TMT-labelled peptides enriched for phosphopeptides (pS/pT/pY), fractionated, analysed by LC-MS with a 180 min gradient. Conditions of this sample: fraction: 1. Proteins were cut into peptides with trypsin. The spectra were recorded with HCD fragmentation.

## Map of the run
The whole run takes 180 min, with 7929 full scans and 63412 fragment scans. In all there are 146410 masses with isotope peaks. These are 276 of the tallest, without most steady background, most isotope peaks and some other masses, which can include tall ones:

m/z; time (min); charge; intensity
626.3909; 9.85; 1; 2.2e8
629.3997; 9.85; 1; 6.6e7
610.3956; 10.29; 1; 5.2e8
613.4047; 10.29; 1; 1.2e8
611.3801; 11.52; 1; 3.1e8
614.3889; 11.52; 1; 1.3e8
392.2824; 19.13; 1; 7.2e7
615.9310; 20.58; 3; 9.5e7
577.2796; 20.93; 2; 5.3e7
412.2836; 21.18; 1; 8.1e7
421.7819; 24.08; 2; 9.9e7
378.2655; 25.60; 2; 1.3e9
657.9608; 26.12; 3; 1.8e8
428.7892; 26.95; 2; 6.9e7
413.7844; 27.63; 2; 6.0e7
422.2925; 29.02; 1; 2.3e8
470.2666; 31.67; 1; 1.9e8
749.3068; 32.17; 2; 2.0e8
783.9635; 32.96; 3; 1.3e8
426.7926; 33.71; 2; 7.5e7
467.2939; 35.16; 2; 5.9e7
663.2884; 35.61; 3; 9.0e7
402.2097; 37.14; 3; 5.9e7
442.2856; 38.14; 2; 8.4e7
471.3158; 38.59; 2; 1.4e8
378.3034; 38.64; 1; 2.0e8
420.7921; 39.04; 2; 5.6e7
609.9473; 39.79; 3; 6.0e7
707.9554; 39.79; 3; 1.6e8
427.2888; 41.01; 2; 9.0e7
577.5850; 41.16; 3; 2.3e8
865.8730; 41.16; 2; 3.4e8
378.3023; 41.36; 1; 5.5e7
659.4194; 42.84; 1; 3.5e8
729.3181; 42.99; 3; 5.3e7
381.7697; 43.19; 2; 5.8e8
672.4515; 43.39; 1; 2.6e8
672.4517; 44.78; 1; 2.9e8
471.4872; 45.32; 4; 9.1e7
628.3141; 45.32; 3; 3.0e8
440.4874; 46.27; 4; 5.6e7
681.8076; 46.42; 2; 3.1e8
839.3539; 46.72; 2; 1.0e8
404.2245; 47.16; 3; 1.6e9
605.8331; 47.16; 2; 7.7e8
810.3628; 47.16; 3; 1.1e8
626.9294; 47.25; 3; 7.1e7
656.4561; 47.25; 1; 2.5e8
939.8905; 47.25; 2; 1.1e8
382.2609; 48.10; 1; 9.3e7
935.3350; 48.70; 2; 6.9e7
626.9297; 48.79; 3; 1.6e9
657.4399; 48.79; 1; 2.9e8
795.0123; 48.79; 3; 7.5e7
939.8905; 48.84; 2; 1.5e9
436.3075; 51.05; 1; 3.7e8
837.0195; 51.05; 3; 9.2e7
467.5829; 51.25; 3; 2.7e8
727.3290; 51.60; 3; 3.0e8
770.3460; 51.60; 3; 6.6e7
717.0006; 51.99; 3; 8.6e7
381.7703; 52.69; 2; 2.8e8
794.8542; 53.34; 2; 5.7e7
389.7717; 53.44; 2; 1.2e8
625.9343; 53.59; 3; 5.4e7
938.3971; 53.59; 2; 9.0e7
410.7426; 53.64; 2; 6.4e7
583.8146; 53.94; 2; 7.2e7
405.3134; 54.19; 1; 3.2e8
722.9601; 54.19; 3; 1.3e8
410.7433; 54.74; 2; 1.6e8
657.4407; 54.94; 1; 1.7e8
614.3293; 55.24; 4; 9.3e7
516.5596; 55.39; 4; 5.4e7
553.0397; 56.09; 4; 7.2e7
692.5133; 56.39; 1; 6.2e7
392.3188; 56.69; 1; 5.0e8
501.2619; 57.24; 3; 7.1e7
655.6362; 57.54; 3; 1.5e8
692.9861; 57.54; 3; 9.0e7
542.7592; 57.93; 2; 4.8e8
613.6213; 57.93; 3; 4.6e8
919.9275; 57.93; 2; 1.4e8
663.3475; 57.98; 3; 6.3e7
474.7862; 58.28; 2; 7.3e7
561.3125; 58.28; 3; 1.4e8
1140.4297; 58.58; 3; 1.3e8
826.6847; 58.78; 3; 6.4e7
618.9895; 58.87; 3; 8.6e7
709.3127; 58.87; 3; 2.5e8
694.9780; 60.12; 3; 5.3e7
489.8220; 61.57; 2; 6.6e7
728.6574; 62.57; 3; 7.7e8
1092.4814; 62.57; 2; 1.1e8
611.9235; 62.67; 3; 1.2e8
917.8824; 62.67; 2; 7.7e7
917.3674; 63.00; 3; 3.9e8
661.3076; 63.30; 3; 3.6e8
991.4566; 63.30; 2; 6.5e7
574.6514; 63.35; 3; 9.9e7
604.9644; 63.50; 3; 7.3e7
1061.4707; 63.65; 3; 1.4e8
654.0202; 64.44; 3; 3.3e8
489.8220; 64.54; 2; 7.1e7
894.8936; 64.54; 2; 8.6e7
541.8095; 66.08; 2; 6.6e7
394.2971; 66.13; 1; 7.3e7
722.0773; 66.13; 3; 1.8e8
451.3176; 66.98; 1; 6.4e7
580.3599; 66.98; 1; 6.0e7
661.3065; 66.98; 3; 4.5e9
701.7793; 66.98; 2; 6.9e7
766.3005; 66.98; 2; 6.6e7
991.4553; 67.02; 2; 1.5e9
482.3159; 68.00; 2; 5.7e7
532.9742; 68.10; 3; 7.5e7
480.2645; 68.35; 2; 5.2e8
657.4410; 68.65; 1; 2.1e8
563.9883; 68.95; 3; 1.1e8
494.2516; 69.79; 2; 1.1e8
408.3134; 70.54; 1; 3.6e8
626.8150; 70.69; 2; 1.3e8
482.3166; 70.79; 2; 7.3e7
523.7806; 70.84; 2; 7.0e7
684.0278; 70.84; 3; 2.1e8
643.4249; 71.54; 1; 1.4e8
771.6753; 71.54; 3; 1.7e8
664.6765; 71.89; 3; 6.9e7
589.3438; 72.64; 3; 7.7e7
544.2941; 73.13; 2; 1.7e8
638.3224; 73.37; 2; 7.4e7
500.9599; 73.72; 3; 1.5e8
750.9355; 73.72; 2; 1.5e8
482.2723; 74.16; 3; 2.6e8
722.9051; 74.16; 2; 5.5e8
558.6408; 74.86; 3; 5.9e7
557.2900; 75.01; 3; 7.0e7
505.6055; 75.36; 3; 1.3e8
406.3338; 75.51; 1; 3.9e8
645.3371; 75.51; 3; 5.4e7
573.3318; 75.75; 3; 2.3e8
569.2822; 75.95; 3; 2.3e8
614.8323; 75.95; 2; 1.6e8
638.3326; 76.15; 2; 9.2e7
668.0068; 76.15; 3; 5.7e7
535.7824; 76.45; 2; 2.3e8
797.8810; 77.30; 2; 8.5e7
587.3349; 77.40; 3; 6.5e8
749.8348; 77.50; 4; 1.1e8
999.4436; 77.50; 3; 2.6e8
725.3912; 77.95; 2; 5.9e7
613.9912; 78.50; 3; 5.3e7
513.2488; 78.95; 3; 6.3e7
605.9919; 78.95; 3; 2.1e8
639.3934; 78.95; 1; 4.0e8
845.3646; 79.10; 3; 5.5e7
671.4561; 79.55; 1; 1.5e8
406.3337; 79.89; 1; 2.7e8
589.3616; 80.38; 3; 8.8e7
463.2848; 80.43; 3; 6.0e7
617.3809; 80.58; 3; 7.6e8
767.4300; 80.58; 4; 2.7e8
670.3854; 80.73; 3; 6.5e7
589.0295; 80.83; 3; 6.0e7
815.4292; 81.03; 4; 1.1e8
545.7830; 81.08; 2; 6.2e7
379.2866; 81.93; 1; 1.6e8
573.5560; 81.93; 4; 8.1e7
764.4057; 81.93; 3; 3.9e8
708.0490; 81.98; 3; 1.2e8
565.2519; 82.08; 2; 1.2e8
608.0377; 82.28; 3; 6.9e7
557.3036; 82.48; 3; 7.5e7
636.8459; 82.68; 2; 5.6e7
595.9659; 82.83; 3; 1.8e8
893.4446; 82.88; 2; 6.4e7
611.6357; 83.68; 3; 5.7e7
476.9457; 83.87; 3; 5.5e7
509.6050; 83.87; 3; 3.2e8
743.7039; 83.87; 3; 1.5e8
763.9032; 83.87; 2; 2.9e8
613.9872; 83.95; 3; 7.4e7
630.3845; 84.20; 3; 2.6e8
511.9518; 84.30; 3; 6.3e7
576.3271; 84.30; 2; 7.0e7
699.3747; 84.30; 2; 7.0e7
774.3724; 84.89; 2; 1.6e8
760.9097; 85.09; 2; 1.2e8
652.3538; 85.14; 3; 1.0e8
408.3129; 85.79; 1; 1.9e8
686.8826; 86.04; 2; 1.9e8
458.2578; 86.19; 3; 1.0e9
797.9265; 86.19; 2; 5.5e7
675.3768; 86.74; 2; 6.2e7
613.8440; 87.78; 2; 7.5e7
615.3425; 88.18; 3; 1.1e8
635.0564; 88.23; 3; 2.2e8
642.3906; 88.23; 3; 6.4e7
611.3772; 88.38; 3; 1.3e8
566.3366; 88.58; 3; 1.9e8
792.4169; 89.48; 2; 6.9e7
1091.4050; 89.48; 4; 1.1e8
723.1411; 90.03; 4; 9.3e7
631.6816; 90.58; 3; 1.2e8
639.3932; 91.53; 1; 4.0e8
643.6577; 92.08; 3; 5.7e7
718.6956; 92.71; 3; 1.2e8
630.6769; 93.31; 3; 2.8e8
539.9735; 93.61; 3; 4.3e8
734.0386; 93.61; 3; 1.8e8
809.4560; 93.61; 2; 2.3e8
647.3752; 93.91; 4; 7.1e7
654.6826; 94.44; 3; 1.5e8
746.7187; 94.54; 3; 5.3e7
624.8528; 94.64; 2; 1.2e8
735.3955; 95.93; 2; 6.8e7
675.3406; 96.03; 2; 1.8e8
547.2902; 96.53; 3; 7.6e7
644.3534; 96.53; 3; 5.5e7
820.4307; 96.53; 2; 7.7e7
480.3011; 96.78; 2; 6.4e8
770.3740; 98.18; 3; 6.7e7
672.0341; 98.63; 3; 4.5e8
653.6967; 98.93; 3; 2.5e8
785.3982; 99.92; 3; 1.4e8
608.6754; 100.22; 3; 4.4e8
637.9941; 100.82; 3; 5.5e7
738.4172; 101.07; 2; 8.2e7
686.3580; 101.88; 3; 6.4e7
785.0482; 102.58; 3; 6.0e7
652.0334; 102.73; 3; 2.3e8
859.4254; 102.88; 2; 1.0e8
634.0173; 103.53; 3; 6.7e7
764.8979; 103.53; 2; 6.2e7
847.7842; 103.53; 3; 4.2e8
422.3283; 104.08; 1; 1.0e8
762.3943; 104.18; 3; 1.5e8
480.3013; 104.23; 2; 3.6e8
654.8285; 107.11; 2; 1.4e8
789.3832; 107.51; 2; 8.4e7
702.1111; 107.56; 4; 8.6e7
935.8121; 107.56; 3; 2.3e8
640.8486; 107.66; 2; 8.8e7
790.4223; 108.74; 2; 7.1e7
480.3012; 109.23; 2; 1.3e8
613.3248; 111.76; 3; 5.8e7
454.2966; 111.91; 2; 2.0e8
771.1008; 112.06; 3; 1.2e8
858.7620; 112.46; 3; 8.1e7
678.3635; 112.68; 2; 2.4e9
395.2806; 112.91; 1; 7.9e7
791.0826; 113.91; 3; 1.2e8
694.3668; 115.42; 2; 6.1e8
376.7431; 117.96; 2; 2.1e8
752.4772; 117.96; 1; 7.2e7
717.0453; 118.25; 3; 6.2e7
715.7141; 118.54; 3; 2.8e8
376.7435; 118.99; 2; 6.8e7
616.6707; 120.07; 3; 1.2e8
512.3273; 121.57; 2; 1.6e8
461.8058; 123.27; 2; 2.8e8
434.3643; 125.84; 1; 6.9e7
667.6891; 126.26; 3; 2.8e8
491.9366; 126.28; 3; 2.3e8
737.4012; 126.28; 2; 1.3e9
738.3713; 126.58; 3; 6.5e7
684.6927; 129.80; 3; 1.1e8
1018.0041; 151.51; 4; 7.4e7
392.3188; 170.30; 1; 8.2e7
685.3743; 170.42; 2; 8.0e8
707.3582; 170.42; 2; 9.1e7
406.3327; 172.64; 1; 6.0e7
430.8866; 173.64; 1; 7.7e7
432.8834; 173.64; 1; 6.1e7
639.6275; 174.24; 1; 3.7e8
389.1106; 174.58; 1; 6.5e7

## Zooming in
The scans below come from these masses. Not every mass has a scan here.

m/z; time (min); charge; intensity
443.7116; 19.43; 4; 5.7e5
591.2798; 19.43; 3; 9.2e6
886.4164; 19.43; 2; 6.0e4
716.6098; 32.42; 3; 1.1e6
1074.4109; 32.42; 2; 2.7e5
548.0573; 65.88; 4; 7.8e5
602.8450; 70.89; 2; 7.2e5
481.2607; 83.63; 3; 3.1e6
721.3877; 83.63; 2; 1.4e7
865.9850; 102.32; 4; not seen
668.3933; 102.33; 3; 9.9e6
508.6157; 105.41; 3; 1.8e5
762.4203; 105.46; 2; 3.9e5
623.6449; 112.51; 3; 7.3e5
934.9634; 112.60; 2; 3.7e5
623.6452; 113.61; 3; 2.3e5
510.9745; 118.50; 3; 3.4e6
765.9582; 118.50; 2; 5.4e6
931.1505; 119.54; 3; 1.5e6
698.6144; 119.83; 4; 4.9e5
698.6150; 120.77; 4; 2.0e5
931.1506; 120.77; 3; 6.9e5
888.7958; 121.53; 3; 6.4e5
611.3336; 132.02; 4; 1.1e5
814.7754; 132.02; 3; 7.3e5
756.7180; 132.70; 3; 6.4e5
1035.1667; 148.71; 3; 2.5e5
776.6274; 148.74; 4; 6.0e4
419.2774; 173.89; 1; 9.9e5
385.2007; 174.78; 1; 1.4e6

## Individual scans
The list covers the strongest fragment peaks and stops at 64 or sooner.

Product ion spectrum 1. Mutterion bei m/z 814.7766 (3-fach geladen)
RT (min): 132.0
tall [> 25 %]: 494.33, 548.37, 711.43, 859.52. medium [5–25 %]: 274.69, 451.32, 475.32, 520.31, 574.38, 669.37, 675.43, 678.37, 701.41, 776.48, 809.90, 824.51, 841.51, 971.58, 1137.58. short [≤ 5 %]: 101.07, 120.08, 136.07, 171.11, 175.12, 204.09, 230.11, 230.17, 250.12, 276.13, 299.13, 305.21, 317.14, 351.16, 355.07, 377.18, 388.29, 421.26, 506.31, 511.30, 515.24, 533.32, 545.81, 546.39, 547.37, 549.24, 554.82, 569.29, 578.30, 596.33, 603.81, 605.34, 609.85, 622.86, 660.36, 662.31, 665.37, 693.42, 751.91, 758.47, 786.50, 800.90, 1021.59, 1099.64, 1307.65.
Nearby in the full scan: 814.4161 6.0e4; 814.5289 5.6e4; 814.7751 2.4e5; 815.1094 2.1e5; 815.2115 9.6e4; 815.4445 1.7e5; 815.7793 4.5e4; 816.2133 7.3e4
Fragment assignments: y1 +K[TMTpro] (451.32), y2 +P (548.37), y2^2 (274.69), y3 +Y (711.43), y4 +L (824.51), y5 +F (971.58), y6 +Q (1099.64), b2 +[TMTpro]-GL (475.32), b3 +V (574.38), b4 +T (675.43), b5 +T (776.48), y3-18 (693.42), b5-18 (758.47), b6-98 (859.52), b8-18 (1137.58), a3 (546.39), internal-TQ (230.11), internal-QF (276.13), internal-STQ-18 (299.13), internal-STQ (317.14), internal-TQF (377.18), internal-PTSTQ (515.24), internal-PTSTQF (662.31), imm Q (101.07), imm F (120.08), imm Y (136.07), tag ion (305.21)
Best hit: [TMTpro]-GLVTTT[Phospho]PTSTQFLYPK[TMTpro]
Probability correct: 95%

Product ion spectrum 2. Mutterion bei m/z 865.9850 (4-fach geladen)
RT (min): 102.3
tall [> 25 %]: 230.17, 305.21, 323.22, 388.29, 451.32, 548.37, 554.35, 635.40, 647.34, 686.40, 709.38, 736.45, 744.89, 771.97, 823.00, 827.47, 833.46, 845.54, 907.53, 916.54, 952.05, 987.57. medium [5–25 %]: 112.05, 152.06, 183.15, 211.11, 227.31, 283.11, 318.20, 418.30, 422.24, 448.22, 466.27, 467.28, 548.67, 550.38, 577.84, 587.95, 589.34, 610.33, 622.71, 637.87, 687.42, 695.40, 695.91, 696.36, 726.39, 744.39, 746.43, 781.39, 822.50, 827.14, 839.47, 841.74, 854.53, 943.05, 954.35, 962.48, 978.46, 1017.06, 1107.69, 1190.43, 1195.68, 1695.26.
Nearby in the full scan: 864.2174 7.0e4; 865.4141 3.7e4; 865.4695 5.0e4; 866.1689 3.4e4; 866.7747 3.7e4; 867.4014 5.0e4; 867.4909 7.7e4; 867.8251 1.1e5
Fragment assignments: y1 +K[TMTpro] (451.32), y3 +PS (635.40), y3^2 (318.20), y5 +PL (845.54), y9^2 (647.34), y11^2 +PP (744.39), b1 +[TMTpro]-L (418.30), b4 +QEK[TMTpro] (1107.69), b4^2 (554.35), b8^2 (736.45), b9^2 +A (771.97), b10^2 +T (822.50), b12^2 +ST (916.54), b13^2 +A (952.05), b14^2 +A (987.57), y11-98^2 (695.40), b12-18^2 (907.53), b13-18^2 (943.05), tag ion (305.21), y11-98^2 isotope (695.91), b10^2 isotope (823.00)
Best hit: [TMTpro]-LQEK[TMTpro]PPAVATSTAAPPPPSS[Phospho]PLPSK[TMTpro]
Probability correct: 85%
Not ruled out: [TMTpro]-LQEK[TMTpro]PPAVATSTAAPPPPS[Phospho]SPLPSK[TMTpro] (15%)

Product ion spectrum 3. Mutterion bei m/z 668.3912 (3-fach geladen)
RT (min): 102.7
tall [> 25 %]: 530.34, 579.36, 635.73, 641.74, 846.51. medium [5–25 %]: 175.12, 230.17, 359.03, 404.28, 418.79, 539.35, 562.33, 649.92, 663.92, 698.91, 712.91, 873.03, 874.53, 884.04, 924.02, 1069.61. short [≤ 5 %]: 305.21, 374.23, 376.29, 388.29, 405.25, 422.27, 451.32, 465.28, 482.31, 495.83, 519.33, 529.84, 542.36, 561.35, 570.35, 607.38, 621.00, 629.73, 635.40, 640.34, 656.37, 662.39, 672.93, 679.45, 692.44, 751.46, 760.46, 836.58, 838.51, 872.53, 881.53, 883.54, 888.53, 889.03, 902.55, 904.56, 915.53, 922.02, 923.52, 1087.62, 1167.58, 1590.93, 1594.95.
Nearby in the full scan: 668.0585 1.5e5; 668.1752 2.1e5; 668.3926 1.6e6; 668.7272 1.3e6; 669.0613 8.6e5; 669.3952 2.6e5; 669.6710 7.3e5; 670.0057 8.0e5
Fragment assignments: y1 +R (175.12), y4 +PPL (482.31), y5 +P (579.36), y6 +L (692.44), y8 +PG (846.51), y11 +PGS[Phospho] (1167.58), b1 +[TMTpro]-V (404.28), b2 +K[TMTpro] (836.58), b2^2 (418.79), b4^2 +PG (495.83), b7^2 +S[Phospho]PG (656.37), b8^2 +L (712.91), y4-17 (465.28), y5-17 (562.33), y9-98 (915.53), y11-98 (1069.61), y12-98^2 (751.46), b5-98^2 (530.34), b7-98^2 (607.38), b8-98^2 (663.92), a1 (376.29), parent-98^3 (635.73), parent-18^3 (662.39), internal-LPPP (405.25), tag ion (305.21)
Best hit: [TMTpro]-VK[TMTpro]PGS[Phospho]PGLPPPLR
Probability correct: 99%

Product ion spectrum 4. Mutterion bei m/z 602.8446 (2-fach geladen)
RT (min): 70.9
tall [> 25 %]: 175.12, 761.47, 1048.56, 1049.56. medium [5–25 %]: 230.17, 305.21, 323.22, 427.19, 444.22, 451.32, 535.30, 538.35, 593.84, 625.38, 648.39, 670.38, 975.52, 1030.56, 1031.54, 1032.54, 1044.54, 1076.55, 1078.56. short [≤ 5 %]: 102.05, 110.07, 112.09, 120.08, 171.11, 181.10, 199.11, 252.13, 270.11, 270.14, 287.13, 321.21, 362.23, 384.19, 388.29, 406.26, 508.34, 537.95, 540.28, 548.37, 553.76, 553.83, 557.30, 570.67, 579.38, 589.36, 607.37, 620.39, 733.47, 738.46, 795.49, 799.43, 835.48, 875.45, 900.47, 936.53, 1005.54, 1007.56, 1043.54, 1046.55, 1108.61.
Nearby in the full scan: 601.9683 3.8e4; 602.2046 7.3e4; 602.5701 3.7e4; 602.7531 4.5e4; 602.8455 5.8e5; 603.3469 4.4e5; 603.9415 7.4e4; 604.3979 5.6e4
Fragment assignments: y1 +R (175.12), y4 +PGD (444.22), y5 +L (557.30), y6 +L (670.38), y7 +E (799.43), b1 +[TMTpro]-T (406.26), b2 +E (535.30), b3 +L (648.39), b4 +L (761.47), b7 +PGD (1030.56), y4-17 (427.19), y5-17 (540.28), a3 (620.39), a4 (733.47), parent-18^2 (593.84), internal-PGD (270.11), imm E (102.05), imm R-17 (112.09), tag ion (305.21)
Best hit: [TMTpro]-TELLPGDR
Probability correct: 95%

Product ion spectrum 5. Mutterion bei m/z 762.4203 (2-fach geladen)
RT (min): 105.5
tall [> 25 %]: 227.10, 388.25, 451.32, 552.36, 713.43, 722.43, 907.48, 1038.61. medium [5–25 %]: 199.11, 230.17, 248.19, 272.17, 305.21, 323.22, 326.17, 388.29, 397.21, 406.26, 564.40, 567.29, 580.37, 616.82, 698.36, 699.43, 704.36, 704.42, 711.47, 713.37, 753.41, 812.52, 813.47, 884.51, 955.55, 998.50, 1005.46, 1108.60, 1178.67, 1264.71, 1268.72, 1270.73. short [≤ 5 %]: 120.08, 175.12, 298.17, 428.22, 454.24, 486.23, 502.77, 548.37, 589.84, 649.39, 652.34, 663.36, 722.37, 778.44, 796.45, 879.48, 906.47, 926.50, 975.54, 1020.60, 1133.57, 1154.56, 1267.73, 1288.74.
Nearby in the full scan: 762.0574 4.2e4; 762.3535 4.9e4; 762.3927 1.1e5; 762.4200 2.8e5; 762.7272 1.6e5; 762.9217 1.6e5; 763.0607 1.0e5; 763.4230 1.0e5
Fragment assignments: y1 +K[TMTpro] (451.32), y2 +L (564.40), y3 +F (711.47), y4 +T (812.52), y6 +PE (1038.61), b1 +[TMTpro]-T[Phospho] (486.23), y6-18 (1020.60), b6-98 (975.54), parent-98^2 (713.43), parent-18^2 (753.41), imm F (120.08), tag ion (305.21)
Best hit: [TMTpro]-T[Phospho]PETFLK[TMTpro]
Probability correct: 99%

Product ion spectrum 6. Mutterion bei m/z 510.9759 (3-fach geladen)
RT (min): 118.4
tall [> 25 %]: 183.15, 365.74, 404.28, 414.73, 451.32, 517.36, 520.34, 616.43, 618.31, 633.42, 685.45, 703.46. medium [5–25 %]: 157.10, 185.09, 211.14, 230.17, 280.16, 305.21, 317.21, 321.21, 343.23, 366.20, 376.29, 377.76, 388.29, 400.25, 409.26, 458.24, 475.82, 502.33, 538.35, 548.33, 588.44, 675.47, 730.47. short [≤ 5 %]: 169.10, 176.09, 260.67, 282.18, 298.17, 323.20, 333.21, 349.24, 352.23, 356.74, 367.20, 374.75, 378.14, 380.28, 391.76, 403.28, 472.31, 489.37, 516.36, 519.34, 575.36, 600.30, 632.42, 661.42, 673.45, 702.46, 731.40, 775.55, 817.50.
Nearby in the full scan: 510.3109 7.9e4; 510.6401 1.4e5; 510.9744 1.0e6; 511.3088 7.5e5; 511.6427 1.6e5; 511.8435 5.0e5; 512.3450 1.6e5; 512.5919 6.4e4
Fragment assignments: y1 +K[TMTpro] (451.32), y2 +S[Phospho] (618.31), y3 +L (731.40), y3^2 (366.20), y4^2 +P (414.73), y5^2 +S (458.24), b1 +[TMTpro]-V (404.28), b2 +L (517.36), b3 +V (616.43), b4 +S (703.46), y2-98 (520.34), y2-18 (600.30), y2-98^2 (260.67), y3-98 (633.42), y3-98^2 (317.21), y4-98 (730.47), y4-98^2 (365.74), y5-98 (817.50), y5-98^2 (409.26), b4-18 (685.45), a1 (376.29), a2 (489.37), a3 (588.44), a4 (675.47), internal-SP-28 (157.10), internal-PL-28 (183.15), internal-SP (185.09), internal-PL (211.14), internal-SPL-18 (280.16), internal-SPL (298.17), internal-PLS[Phospho] (378.14), tag ion (305.21)
Best hit: [TMTpro]-VLVSPLS[Phospho]K[TMTpro]
Probability correct: 99%

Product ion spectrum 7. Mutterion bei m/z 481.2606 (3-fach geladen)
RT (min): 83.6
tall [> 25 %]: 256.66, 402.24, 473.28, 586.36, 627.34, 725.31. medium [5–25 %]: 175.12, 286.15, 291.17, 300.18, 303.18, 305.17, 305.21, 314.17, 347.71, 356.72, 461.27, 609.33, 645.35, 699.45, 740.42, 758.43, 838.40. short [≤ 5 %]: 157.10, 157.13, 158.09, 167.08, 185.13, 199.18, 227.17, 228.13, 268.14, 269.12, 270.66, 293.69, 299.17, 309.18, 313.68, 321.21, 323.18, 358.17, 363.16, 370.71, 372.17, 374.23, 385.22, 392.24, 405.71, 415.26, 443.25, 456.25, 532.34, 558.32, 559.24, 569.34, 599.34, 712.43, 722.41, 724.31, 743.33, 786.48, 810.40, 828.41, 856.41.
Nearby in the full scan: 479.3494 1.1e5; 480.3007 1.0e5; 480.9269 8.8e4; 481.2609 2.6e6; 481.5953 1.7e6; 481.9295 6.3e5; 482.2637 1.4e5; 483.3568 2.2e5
Fragment assignments: y1 +R (175.12), y2 +Q (303.18), y3 +V (402.24), y4 +A (473.28), y5 +L (586.36), y5^2 (293.69), y6 +I (699.45), y7 +S (786.48), b1 +[TMTpro]-S (392.24), b2 +S[Phospho] (559.24), b4 +PS (743.33), b5 +I (856.41), y1-17 (158.09), y2-17 (286.15), y3-17 (385.22), y4-17 (456.25), y5-17 (569.34), b2-98 (461.27), b3-98 (558.32), b4-98 (645.35), b4-18 (725.31), b5-98 (758.43), b5-18 (838.40), a5 (828.41), internal-LA-28 (157.13), internal-LA (185.13), internal-IL-28 (199.18), internal-IL (227.17), internal-VQ (228.13), internal-AVQ (299.17), tag ion (305.21)
Best hit: [TMTpro]-SS[Phospho]PSILAVQR
Probability correct: 98%

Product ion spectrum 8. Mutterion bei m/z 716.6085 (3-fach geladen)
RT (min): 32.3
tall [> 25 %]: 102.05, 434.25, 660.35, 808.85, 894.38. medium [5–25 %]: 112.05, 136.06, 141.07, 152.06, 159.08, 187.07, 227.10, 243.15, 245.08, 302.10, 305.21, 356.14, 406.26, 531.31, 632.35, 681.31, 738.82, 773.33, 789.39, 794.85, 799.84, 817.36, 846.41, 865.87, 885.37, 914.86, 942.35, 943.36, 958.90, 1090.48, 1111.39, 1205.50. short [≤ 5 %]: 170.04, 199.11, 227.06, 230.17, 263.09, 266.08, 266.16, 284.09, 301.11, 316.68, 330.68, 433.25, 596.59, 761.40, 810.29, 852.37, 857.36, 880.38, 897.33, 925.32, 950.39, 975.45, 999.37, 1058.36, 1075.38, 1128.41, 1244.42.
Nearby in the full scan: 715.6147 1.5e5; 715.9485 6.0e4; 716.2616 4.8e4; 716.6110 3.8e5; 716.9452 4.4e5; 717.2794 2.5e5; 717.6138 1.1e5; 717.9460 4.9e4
Fragment assignments: y2 +ED (263.09), b1 +[TMTpro]-E (434.25), b2 +P (531.31), b3 +E (660.35), b4 +E (789.39), b5 +G (846.41), b6 +E (975.45), b7 +D (1090.48), b8 +D (1205.50), b9^2 +R (681.31), b10^2 +D (738.82), b13^2 +S[Phospho]AN (914.86), b14^2 +G (943.36), y2-18 (245.08), y3-18 (302.10), y10-98 (1075.38), b11-98^2 (773.33), b12-98^2 (808.85), b13-98^2 (865.87), b14-98^2 (894.38), b15-98^2 (958.90), b15-17^2 (999.37), a1 (406.26), a3 (632.35), a4 (761.40), internal-EG-28 (159.08), internal-EG (187.07), internal-PE-28 (199.11), internal-PE (227.10), internal-NGE (301.11), internal-PEE (356.14), imm E (102.05), tag ion (305.21)
Best hit: [TMTpro]-EPEEGEDDRDS[Phospho]ANGED
Probability correct: 99%

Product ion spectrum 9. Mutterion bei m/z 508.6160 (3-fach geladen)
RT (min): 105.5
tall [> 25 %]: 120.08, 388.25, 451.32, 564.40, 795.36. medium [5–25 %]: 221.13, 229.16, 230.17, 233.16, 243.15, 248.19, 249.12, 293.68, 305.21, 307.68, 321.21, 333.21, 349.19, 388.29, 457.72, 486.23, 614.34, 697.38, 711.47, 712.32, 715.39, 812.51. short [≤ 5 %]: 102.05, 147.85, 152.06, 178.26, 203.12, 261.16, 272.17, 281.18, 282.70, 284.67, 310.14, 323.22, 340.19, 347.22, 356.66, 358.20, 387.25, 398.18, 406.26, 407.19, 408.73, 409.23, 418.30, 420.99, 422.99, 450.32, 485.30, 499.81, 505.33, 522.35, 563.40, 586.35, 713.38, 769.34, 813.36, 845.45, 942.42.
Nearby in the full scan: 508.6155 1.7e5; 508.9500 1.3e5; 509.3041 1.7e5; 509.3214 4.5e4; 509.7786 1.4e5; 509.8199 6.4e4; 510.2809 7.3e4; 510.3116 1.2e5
The same neutral mass as scan 5, in a different charge state and at about the same time. The peaks in common include scan 5's b1, y1, y2, y3 and y4.
Fragment assignments: y1 +K[TMTpro] (451.32), y2 +L (564.40), y2^2 (282.70), y3 +F (711.47), y4 +T (812.51), b1 +[TMTpro]-T[Phospho] (486.23), b3 +PE (712.32), b4 +T (813.36), b2-98 (485.30), b3-98 (614.34), b4-98 (715.39), b4-18 (795.36), b5-18 (942.42), internal-TF-28 (221.13), internal-FL-28 (233.16), internal-TF (249.12), internal-FL (261.16), imm E (102.05), imm F (120.08), tag ion (305.21)
Best hit: [TMTpro]-T[Phospho]PETFLK[TMTpro]
Probability correct: 99%

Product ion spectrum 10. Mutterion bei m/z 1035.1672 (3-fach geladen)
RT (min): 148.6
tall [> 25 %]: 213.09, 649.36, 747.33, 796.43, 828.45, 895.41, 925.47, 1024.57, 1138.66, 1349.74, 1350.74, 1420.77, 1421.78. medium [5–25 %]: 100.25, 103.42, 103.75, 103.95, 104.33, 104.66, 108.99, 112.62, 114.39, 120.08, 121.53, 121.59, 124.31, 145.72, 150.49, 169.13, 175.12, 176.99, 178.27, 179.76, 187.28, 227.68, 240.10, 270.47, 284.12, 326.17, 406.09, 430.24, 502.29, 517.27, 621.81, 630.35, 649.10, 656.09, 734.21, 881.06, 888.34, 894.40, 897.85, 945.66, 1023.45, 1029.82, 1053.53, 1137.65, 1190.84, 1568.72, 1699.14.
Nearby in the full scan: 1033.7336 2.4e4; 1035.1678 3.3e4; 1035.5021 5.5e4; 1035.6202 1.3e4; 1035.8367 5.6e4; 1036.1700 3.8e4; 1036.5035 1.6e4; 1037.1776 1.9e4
Fragment assignments: y1 +R (175.12), y4 +APS (430.24), y5 +S (517.27), y6 +L (630.35), y8 +PT (828.45), y10 +PV (1024.57), y11 +L (1137.65), y13 +PD (1349.74), y14 +A (1420.77), b3 +[TMTpro]-S[Phospho]QF (747.33), b4 +F (894.40), b5 +E (1023.45), b2-98 (502.29), b3-98 (649.36), b4-98 (796.43), b5-98 (925.47), b6-98 (1053.53), internal-PD (213.09), internal-APD (284.12), internal-PDL (326.17), imm F (120.08), y13 isotope (1350.74), y14 isotope (1421.78)
Best hit: [TMTpro]-S[Phospho]QFFEQGSSDSVAPDLPVPTLSAPSR
Probability correct: 95%

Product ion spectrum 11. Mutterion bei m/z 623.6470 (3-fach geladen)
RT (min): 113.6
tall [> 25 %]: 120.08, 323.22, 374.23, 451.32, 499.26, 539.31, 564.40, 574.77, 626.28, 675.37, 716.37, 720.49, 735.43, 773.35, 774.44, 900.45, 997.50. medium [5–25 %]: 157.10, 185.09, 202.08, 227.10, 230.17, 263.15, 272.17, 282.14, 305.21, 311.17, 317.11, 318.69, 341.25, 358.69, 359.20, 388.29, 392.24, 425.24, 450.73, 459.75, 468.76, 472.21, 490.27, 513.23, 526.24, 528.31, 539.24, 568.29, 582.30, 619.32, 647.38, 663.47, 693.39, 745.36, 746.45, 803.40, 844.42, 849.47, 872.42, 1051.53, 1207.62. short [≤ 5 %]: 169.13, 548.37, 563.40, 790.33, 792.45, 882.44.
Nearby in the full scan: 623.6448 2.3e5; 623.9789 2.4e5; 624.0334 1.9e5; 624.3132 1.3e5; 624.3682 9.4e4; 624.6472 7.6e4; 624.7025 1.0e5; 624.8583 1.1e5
Fragment assignments: y2 +PR (272.17), y4 +FA (490.27), y5 +E (619.32), y6 +P (716.37), y6^2 (358.69), y7 +S (803.40), y8 +P (900.45), y8^2 (450.73), y9 +P (997.50), y9^2 (499.26), b1 +[TMTpro]-S[Phospho] (472.21), b3 +PG (626.28), b4 +F (773.35), b5 +V (872.42), y8-18 (882.44), b3-98 (528.31), b4-98 (675.37), b5-98 (774.44), a4 (745.36), a5 (844.42), internal-PS-28 (157.10), internal-PS (185.09), internal-PE (227.10), internal-PPS (282.14), imm F (120.08), tag ion (305.21)
Best hit: [TMTpro]-S[Phospho]PGFVPPSPEFAPR
Probability correct: 95%

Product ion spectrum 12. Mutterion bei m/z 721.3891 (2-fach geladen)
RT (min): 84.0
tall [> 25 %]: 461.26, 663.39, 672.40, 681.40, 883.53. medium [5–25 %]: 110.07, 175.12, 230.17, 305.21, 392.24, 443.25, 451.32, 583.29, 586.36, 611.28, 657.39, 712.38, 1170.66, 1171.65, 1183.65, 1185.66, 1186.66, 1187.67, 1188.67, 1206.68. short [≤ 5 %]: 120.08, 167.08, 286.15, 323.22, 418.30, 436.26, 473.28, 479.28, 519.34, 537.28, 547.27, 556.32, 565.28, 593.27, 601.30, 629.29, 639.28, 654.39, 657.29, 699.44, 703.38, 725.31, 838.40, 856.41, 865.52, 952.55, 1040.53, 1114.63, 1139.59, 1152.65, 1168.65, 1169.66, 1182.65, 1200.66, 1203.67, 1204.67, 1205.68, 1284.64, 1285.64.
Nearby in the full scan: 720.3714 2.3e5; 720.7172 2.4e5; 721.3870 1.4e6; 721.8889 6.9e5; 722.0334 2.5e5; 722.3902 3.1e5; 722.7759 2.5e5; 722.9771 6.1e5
Same neutral mass as scan 7, in a different charge state and at about the same time. Shared peaks include scan 7's b1, b5, y1, y4, y5 and y6.
Fragment assignments: y1 +R (175.12), y4 +AVQ (473.28), y5 +L (586.36), y6 +I (699.44), y8 +PS (883.53), b1 +[TMTpro]-S (392.24), b5 (856.41), b7 +LA (1040.53), b8 +V (1139.59), y2-17 (286.15), y8-18 (865.52), y9-98 (952.55), b2-98 (461.26), b4-18 (725.31), b5-18 (838.40), parent-98^2 (672.40), parent-18^2 (712.38), tag ion (305.21)
Best hit: [TMTpro]-SS[Phospho]PSILAVQR
Probability correct: 99%

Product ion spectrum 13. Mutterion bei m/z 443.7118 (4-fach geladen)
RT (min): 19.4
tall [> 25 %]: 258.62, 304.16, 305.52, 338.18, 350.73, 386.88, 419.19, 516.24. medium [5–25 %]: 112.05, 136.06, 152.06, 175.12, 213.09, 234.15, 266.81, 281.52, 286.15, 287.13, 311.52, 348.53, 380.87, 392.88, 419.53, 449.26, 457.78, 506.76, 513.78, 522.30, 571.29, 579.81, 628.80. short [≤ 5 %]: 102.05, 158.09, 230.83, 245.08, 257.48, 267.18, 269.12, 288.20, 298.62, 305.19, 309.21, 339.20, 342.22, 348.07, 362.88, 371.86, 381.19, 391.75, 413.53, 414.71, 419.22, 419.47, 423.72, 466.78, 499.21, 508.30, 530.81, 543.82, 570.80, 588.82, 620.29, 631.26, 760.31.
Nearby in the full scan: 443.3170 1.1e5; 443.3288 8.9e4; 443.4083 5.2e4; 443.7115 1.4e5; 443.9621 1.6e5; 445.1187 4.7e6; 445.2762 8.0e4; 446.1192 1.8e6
Fragment assignments: y1 +R (175.12), y2 +E (304.16), y3 +D (419.19), y4 +P (516.24), y4^2 (258.62), y5 +D (631.26), y6 +E (760.31), b2^2 +[TMTpro]-RR (309.21), b3^3 +T[Phospho] (266.81), b5^2 +VD (506.76), b5^3 (338.18), b6^3 +E (381.19), b7^2 +D (628.80), b7^3 (419.53), y1-17 (158.09), y2-18 (286.15), y2-17 (287.13), y4-17 (499.21), b3-98^2 (350.73), b5-98^2 (457.78), b6-98^2 (522.30), b7-98^2 (579.81), b7-17^2 (620.29), parent-98^4 (419.22), internal-DP (213.09), internal-DE (245.08), imm E (102.05), parent-98^4 isotope (419.47)
Best hit: [TMTpro]-RRT[Phospho]VDEDPDER
Probability correct: 99%

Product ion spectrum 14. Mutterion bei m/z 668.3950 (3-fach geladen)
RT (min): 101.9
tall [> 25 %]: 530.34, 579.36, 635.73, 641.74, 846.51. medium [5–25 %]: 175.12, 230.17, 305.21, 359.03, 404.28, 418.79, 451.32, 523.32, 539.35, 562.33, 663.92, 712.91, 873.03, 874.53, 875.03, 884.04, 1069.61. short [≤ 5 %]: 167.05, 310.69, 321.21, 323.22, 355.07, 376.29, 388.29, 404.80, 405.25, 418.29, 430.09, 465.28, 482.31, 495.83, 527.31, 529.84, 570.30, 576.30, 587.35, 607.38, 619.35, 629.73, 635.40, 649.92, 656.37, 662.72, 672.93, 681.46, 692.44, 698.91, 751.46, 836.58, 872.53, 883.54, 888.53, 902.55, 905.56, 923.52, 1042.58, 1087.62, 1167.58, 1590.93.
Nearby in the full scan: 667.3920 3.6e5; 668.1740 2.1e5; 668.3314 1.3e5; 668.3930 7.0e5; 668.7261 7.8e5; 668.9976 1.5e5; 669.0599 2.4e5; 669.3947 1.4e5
Same precursor as scan 3. Recurring here: that scan's b7^2, b8^2, y1, y4, y5, y6, y8 and y11.
Fragment assignments: y1 +R (175.12), y4 +PPL (482.31), y5 +P (579.36), y6 +L (692.44), y8 +PG (846.51), y11 +PGS[Phospho] (1167.58), b1 +[TMTpro]-V (404.28), b2 +K[TMTpro] (836.58), b2^2 (418.79), b4^2 +PG (495.83), b7^2 +S[Phospho]PG (656.37), b8^2 +L (712.91), y4-17 (465.28), y5-17 (562.33), y11-98 (1069.61), y12-98^2 (751.46), b5-98^2 (530.34), b6-17^2 (619.35), b7-98^2 (607.38), b8-98^2 (663.92), a1 (376.29), parent-98^3 (635.73), parent-17^3 (662.72), internal-LPPP (405.25), tag ion (305.21)
Best hit: [TMTpro]-VK[TMTpro]PGS[Phospho]PGLPPPLR
Probability correct: 99%

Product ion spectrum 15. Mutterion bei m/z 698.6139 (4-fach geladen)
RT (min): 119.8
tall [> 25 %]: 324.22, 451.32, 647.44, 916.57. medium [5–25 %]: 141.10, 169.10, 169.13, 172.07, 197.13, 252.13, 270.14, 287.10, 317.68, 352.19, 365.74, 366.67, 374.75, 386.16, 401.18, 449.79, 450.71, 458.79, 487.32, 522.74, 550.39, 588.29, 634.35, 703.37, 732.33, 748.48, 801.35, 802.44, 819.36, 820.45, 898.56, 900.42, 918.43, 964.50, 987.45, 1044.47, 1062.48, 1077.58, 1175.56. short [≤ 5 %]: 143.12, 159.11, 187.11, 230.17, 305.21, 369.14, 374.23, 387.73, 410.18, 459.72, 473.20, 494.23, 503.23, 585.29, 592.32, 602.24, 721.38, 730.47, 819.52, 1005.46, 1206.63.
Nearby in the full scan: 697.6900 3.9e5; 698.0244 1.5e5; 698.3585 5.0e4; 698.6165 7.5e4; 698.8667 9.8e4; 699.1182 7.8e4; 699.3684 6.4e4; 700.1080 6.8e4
Fragment assignments: y1 +K[TMTpro] (451.32), y2 +V (550.39), y3 +P (647.44), y3^2 (324.22), y4 +T (748.48), y4^2 (374.75), y5 +A (819.52), y6 +P (916.57), y6^2 (458.79), b2 +[TMTpro]-S[Phospho]L (585.29), b3 +M[Oxidation] (732.33), b4 +S (819.36), b5 +V (918.43), b6 +S (1005.46), b7 +G (1062.48), b8 +I (1175.56), y4-18 (730.47), y4-18^2 (365.74), y6-18 (898.56), y6-18^2 (449.79), b2-98 (487.32), b3-98 (634.35), b4-98 (721.38), b4-18 (801.35), b5-98 (820.45), b5-18 (900.42), b6-18 (987.45), b7-98 (964.50), b7-18 (1044.47), b8-98 (1077.58), b9-98 (1206.63), internal-PA-28 (141.10), internal-SV-28 (159.11), internal-PA (169.10), internal-VP-28 (169.13), internal-NG (172.07), internal-SV (187.11), internal-VP (197.13), internal-PAT-18 (252.13), internal-PAT (270.14), internal-NGD (287.10), internal-VNGD (386.16), tag ion (305.21)
Best hit: [TMTpro]-S[Phospho]LM[Oxidation]SVSGIESVNGDVPATPVK[TMTpro]
Probability correct: 99%

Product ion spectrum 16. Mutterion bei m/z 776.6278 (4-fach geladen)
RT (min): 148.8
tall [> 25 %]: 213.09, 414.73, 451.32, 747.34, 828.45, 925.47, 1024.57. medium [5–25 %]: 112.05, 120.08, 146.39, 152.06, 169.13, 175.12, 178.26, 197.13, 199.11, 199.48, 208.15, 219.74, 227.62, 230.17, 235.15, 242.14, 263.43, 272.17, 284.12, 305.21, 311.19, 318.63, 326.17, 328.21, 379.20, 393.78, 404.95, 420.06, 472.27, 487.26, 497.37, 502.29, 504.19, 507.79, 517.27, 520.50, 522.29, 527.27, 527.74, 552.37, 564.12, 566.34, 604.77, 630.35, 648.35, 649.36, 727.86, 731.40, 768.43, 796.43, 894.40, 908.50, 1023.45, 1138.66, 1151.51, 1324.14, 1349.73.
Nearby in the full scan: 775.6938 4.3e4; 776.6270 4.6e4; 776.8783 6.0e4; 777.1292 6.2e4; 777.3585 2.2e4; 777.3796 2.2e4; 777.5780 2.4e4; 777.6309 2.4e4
Same neutral mass as scan 10, at another charge and at about the same time. Recurring here: that scan's b4, b5, y1, y5, y6, y8, y10 and y13.
Fragment assignments: y1 +R (175.12), y5 (517.27), y6 +L (630.35), y7 +T (731.40), y8 +P (828.45), y8^2 (414.73), y10 +PV (1024.57), y13 +PDL (1349.73), b3 +[TMTpro]-S[Phospho]QF (747.34), b4 +F (894.40), b5 +E (1023.45), b6 +Q (1151.51), b2-98 (502.29), b3-98 (649.36), b4-98 (796.43), b5-98 (925.47), internal-PV-28 (169.13), internal-PV (197.13), internal-PT (199.11), internal-PD (213.09), internal-APD (284.12), internal-PDL (326.17), internal-PDLPV (522.29), imm F (120.08), tag ion (305.21)
Best hit: [TMTpro]-S[Phospho]QFFEQGSSDSVAPDLPVPTLSAPSR
Probability correct: 85%

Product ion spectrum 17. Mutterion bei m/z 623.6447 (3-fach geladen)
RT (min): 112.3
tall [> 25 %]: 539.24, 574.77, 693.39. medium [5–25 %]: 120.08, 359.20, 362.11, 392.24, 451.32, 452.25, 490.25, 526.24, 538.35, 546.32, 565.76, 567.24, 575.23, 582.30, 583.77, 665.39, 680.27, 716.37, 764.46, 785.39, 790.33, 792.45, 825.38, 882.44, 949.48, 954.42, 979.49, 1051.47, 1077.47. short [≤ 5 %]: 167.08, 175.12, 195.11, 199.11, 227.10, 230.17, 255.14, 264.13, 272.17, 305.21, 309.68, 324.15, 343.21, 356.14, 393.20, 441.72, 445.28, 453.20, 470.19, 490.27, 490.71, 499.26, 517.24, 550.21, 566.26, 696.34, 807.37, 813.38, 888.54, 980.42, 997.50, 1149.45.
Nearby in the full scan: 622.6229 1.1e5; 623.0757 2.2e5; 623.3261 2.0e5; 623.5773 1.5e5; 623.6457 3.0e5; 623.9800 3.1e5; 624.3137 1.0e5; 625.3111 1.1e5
Same precursor as scan 11. A modification may sit on another residue here, which would move the fragments between the two sites. Shared peaks include that scan's y2, y4 and y6.
Fragment assignments: y1 +R (175.12), y2 +P (272.17), y3 +A (343.21), y4 +F (490.27), y6 +PE (716.37), y8 +PS[Phospho] (980.42), y8^2 (490.71), y9 +P (1077.47), y9^2 (539.24), b1 +[TMTpro]-S (392.24), b3 +PG (546.32), b4 +F (693.39), b5 +V (792.45), y2-17 (255.14), y7-98 (785.39), y7-98^2 (393.20), y8-98 (882.44), y8-98^2 (441.72), y9-98 (979.49), y9-98^2 (490.25), a4 (665.39), a5 (764.46), internal-PPS[Phospho] (362.11), imm F (120.08), tag ion (305.21)
Best hit: [TMTpro]-SPGFVPPS[Phospho]PEFAPR
Probability correct: 99%

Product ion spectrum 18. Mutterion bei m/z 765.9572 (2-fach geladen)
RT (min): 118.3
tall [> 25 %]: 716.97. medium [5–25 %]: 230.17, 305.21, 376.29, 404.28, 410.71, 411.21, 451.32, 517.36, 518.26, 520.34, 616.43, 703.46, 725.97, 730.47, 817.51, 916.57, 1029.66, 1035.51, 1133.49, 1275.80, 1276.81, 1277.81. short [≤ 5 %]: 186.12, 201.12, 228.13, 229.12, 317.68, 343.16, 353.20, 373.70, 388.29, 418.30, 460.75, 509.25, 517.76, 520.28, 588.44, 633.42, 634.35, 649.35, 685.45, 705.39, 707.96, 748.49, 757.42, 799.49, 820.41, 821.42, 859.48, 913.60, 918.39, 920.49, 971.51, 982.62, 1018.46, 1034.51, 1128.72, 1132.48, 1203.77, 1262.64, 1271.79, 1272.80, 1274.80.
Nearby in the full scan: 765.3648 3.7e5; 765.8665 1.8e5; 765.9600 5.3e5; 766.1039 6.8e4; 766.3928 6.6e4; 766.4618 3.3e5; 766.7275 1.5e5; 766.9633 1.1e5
The same neutral mass as scan 6, at another charge and at about the same time. The peaks in common include that scan's b1, b2, b3, b4 and y1.
Fragment assignments: y1 +K[TMTpro] (451.32), b1 +[TMTpro]-V (404.28), b2 +L (517.36), b3 +V (616.43), b4 +S (703.46), b6 +PL (913.60), y2-98 (520.34), y3-98 (633.42), y4-98 (730.47), y5-98 (817.51), y6-98 (916.57), y7-98 (1029.66), b4-18 (685.45), b7-98 (982.62), a1 (376.29), a3 (588.44), parent-98^2 (716.97), tag ion (305.21)
Best hit: [TMTpro]-VLVSPLS[Phospho]K[TMTpro]
Probability correct: 99%

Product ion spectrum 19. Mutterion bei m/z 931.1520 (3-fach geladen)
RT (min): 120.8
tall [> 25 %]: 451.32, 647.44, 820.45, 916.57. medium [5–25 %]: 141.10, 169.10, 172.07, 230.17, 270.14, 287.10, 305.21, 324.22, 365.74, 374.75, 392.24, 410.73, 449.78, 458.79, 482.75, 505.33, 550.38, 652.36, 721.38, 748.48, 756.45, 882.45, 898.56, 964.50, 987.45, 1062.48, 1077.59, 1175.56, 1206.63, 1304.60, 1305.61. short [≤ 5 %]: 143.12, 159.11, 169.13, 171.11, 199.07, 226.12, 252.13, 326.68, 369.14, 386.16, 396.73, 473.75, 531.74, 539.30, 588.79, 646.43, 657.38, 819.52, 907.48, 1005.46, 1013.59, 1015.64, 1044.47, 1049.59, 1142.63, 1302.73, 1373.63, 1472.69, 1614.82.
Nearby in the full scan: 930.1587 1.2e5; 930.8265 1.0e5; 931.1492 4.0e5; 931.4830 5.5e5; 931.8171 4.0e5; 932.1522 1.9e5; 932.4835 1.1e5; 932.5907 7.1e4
The same neutral mass as scan 15, at another charge. A modification may sit on another residue here, which would move the fragments between the two sites. Recurring here: scan 15's y2, y3, y3^2, y4, y4^2, y5, y6 and y6^2.
Fragment assignments: y1 +K[TMTpro] (451.32), y2 +V (550.38), y3 +P (647.44), y3^2 (324.22), y4 +T (748.48), y4^2 (374.75), y5 +A (819.52), y6 +P (916.57), y6^2 (458.79), y7 +V (1015.64), b1 +[TMTpro]-S (392.24), b2 +L (505.33), b3 +M[Oxidation] (652.36), b6 +S[Phospho]VS (1005.46), b7 +G (1062.48), b8 +I (1175.56), b9 +E (1304.60), y4-18^2 (365.74), y6-18 (898.56), y6-18^2 (449.78), b4-98 (721.38), b5-98 (820.45), b6-98 (907.48), b6-18 (987.45), b7-98 (964.50), b7-18 (1044.47), b8-98 (1077.59), b9-98 (1206.63), b10-18 (1373.63), b11-18 (1472.69), internal-PA-28 (141.10), internal-GI-28 (143.12), internal-PA (169.10), internal-GI (171.11), internal-NG (172.07), internal-PAT-18 (252.13), internal-PAT (270.14), internal-NGD (287.10), internal-VNGD (386.16), tag ion (305.21), b9 isotope (1305.61)
Best hit: [TMTpro]-SLM[Oxidation]S[Phospho]VSGIESVNGDVPATPVK[TMTpro]
Probability correct: 99%

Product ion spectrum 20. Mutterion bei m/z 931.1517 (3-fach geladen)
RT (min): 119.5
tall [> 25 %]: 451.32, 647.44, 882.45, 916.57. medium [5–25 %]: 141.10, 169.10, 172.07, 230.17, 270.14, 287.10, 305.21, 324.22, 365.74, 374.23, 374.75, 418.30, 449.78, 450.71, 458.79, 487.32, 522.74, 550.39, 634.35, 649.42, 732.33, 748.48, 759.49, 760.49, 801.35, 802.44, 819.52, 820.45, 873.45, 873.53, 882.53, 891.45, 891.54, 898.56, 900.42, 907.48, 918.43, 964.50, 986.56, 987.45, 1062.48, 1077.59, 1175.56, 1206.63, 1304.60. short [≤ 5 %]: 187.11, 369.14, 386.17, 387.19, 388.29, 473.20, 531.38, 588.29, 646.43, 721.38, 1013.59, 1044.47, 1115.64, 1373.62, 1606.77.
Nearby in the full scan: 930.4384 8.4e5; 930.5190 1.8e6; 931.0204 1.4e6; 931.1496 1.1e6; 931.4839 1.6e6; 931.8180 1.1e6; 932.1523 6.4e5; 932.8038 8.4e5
Same precursor as scan 19. A modification may sit on another residue here, which would move the fragments between the two sites. Shared peaks include that scan's y2, y3, y3^2, y4, y4^2, y5, y6 and y6^2.
Fragment assignments: y1 +K[TMTpro] (451.32), y2 +V (550.39), y3 +P (647.44), y3^2 (324.22), y4 +T (748.48), y4^2 (374.75), y5 +A (819.52), y6 +P (916.57), y6^2 (458.79), b3 +[TMTpro]-S[Phospho]LM[Oxidation] (732.33), b5 +SV (918.43), b7 +SG (1062.48), b8 +I (1175.56), b9 +E (1304.60), y4-18^2 (365.74), y6-18 (898.56), y6-18^2 (449.78), b2-98 (487.32), b3-98 (634.35), b4-98 (721.38), b4-18 (801.35), b5-98 (820.45), b5-18 (900.42), b6-98 (907.48), b6-18 (987.45), b7-98 (964.50), b7-18 (1044.47), b8-98 (1077.59), b9-98 (1206.63), b10-18 (1373.62), internal-PA-28 (141.10), internal-PA (169.10), internal-NG (172.07), internal-SV (187.11), internal-PAT (270.14), internal-NGD (287.10), internal-VNGD (386.17), internal-SGIE (387.19), tag ion (305.21)
Best hit: [TMTpro]-S[Phospho]LM[Oxidation]SVSGIESVNGDVPATPVK[TMTpro]
Probability correct: 98%

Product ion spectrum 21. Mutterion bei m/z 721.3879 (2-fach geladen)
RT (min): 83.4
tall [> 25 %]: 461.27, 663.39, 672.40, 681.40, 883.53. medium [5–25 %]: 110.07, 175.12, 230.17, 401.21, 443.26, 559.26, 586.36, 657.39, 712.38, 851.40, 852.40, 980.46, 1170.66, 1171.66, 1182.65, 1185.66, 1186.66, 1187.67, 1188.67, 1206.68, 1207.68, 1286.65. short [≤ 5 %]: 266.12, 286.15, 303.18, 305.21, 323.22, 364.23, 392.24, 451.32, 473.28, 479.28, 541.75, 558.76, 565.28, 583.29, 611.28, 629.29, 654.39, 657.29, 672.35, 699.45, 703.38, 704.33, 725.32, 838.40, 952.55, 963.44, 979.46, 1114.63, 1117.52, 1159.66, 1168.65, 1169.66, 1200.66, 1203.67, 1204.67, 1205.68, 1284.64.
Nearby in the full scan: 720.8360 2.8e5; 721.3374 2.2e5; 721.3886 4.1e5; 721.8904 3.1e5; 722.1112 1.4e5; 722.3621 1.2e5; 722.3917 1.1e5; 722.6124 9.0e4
The same neutral mass as scan 7, in a different charge state and at about the same time. Recurring here: scan 7's b1, y1, y2, y4, y5 and y6.
Fragment assignments: y1 +R (175.12), y2 +Q (303.18), y4 +AV (473.28), y5 +L (586.36), y6 +I (699.45), y8 +PS (883.53), b1 +[TMTpro]-S (392.24), y2-17 (286.15), y9-98 (952.55), b2-98 (461.27), b4-18 (725.32), b5-18 (838.40), parent-98^2 (672.40), parent-18^2 (712.38), tag ion (305.21)
Best hit: [TMTpro]-SS[Phospho]PSILAVQR
Probability correct: 99%

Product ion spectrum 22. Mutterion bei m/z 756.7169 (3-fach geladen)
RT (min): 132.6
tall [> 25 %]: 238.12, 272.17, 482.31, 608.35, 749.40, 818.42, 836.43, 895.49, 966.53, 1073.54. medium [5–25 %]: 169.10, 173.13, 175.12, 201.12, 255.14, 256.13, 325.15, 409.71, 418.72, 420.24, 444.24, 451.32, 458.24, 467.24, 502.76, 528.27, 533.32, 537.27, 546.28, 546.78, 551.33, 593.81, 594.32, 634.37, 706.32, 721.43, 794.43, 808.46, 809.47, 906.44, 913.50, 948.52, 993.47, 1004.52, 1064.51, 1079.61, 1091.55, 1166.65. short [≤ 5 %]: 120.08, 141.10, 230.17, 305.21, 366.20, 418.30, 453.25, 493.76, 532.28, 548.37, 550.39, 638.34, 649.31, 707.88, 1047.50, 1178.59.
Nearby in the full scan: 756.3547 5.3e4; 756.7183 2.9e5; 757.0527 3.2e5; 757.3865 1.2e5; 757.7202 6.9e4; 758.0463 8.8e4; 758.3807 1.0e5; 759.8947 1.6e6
Fragment assignments: y1 +R (175.12), y2 +P (272.17), y4 +PL (482.31), y5 +S[Phospho] (649.31), y6 +G (706.32), y8 +SL (906.44), y9 +S (993.47), y10 +A (1064.51), b1 +[TMTpro]-D (420.24), b2 +L (533.32), b3 +T (634.37), b4 +D (749.40), b5 +S (836.43), b7 +PA (1004.52), b8 +S (1091.55), y2-17 (255.14), y5-98 (551.33), y6-98 (608.35), y7-98 (721.43), y8-98 (808.46), y9-98 (895.49), y10-98 (966.53), y11-98 (1079.61), y12-98 (1166.65), b5-18 (818.42), b8-18 (1073.54), internal-PA-28 (141.10), internal-PA (169.10), internal-SL-28 (173.13), internal-SL (201.12), internal-SPA-18 (238.12), internal-SPA (256.13), tag ion (305.21)
Best hit: [TMTpro]-DLTDSPASLASSLGS[Phospho]PLPR
Probability correct: 99%

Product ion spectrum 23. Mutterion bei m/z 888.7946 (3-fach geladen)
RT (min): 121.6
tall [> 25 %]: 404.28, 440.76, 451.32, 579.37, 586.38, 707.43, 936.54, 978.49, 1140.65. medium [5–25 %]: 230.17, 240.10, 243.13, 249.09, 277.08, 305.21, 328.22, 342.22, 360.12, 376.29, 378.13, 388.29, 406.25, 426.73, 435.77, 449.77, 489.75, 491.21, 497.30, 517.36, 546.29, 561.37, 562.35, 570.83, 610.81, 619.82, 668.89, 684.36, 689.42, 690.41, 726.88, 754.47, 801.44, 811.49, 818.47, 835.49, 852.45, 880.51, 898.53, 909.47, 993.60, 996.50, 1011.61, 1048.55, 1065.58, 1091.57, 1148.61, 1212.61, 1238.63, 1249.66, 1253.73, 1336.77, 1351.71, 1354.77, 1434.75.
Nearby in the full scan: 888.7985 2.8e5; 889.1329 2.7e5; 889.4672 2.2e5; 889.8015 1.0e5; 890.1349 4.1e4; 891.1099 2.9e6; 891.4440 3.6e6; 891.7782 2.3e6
Fragment assignments: y1 +K[TMTpro] (451.32), y2 +Q (579.37), y3 +Q (707.43), y4 +Q (835.49), y5 +T (936.54), y6 +E (1065.58), y7 +M[Oxidation] (1212.61), b1 +[TMTpro]-V (404.28), b2 +L (517.36), b3 +S[Phospho] (684.36), b5 +PA (852.45), b6 +G (909.47), b7 +S (996.50), b9 +LE (1238.63), b10 +L (1351.71), y2-18 (561.37), y2-17 (562.35), y3-18 (689.42), y3-17 (690.41), y4-17 (818.47), y6-17 (1048.55), y7-64 (1148.61), y8-64 (1249.66), b3-98 (586.38), b5-98 (754.47), b6-98 (811.49), b7-98 (898.53), b7-18 (978.49), b8-98 (1011.61), b8-18 (1091.57), b9-98 (1140.65), b10-98 (1253.73), b11-98 (1354.77), b11-18 (1434.75), a1 (376.29), internal-LE (243.13), internal-TM[Oxidation] (249.09), internal-M[Oxidation]E (277.08), internal-TM[Oxidation]E-18 (360.12), internal-TM[Oxidation]E (378.13), internal-ELTM[Oxidation] (491.21), tag ion (305.21)
Best hit: [TMTpro]-VLS[Phospho]PAGSLELTM[Oxidation]ETQQQK[TMTpro]
Probability correct: 99%

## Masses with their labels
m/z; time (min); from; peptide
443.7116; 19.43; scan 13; [TMTpro]-RRT[Phospho]VDEDPDER
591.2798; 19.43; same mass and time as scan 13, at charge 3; [TMTpro]-RRT[Phospho]VDEDPDER
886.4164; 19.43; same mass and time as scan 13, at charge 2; [TMTpro]-RRT[Phospho]VDEDPDER
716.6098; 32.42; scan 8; [TMTpro]-EPEEGEDDRDS[Phospho]ANGED
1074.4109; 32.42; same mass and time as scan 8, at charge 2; [TMTpro]-EPEEGEDDRDS[Phospho]ANGED
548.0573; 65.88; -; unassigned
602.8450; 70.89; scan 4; [TMTpro]-TELLPGDR
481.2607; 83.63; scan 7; [TMTpro]-SS[Phospho]PSILAVQR
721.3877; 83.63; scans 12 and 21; [TMTpro]-SS[Phospho]PSILAVQR
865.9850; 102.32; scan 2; [TMTpro]-LQEK[TMTpro]PPAVATSTAAPPPPSS[Phospho]PLPSK[TMTpro] (site uncertain)
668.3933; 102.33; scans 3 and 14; [TMTpro]-VK[TMTpro]PGS[Phospho]PGLPPPLR
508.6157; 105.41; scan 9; [TMTpro]-T[Phospho]PETFLK[TMTpro]
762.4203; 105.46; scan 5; [TMTpro]-T[Phospho]PETFLK[TMTpro]
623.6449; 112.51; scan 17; [TMTpro]-SPGFVPPS[Phospho]PEFAPR
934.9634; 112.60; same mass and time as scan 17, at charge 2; [TMTpro]-SPGFVPPS[Phospho]PEFAPR
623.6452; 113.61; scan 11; [TMTpro]-S[Phospho]PGFVPPSPEFAPR
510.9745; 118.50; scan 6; [TMTpro]-VLVSPLS[Phospho]K[TMTpro]
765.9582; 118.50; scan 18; [TMTpro]-VLVSPLS[Phospho]K[TMTpro]
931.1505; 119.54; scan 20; [TMTpro]-S[Phospho]LM[Oxidation]SVSGIESVNGDVPATPVK[TMTpro]
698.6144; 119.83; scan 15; [TMTpro]-S[Phospho]LM[Oxidation]SVSGIESVNGDVPATPVK[TMTpro]
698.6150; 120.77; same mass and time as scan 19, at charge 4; [TMTpro]-SLM[Oxidation]S[Phospho]VSGIESVNGDVPATPVK[TMTpro]
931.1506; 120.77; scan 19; [TMTpro]-SLM[Oxidation]S[Phospho]VSGIESVNGDVPATPVK[TMTpro]
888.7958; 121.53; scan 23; [TMTpro]-VLS[Phospho]PAGSLELTM[Oxidation]ETQQQK[TMTpro]
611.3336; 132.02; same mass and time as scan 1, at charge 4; [TMTpro]-GLVTTT[Phospho]PTSTQFLYPK[TMTpro]
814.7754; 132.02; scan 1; [TMTpro]-GLVTTT[Phospho]PTSTQFLYPK[TMTpro]
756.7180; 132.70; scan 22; [TMTpro]-DLTDSPASLASSLGS[Phospho]PLPR
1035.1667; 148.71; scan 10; [TMTpro]-S[Phospho]QFFEQGSSDSVAPDLPVPTLSAPSR
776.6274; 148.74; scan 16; [TMTpro]-S[Phospho]QFFEQGSSDSVAPDLPVPTLSAPSR
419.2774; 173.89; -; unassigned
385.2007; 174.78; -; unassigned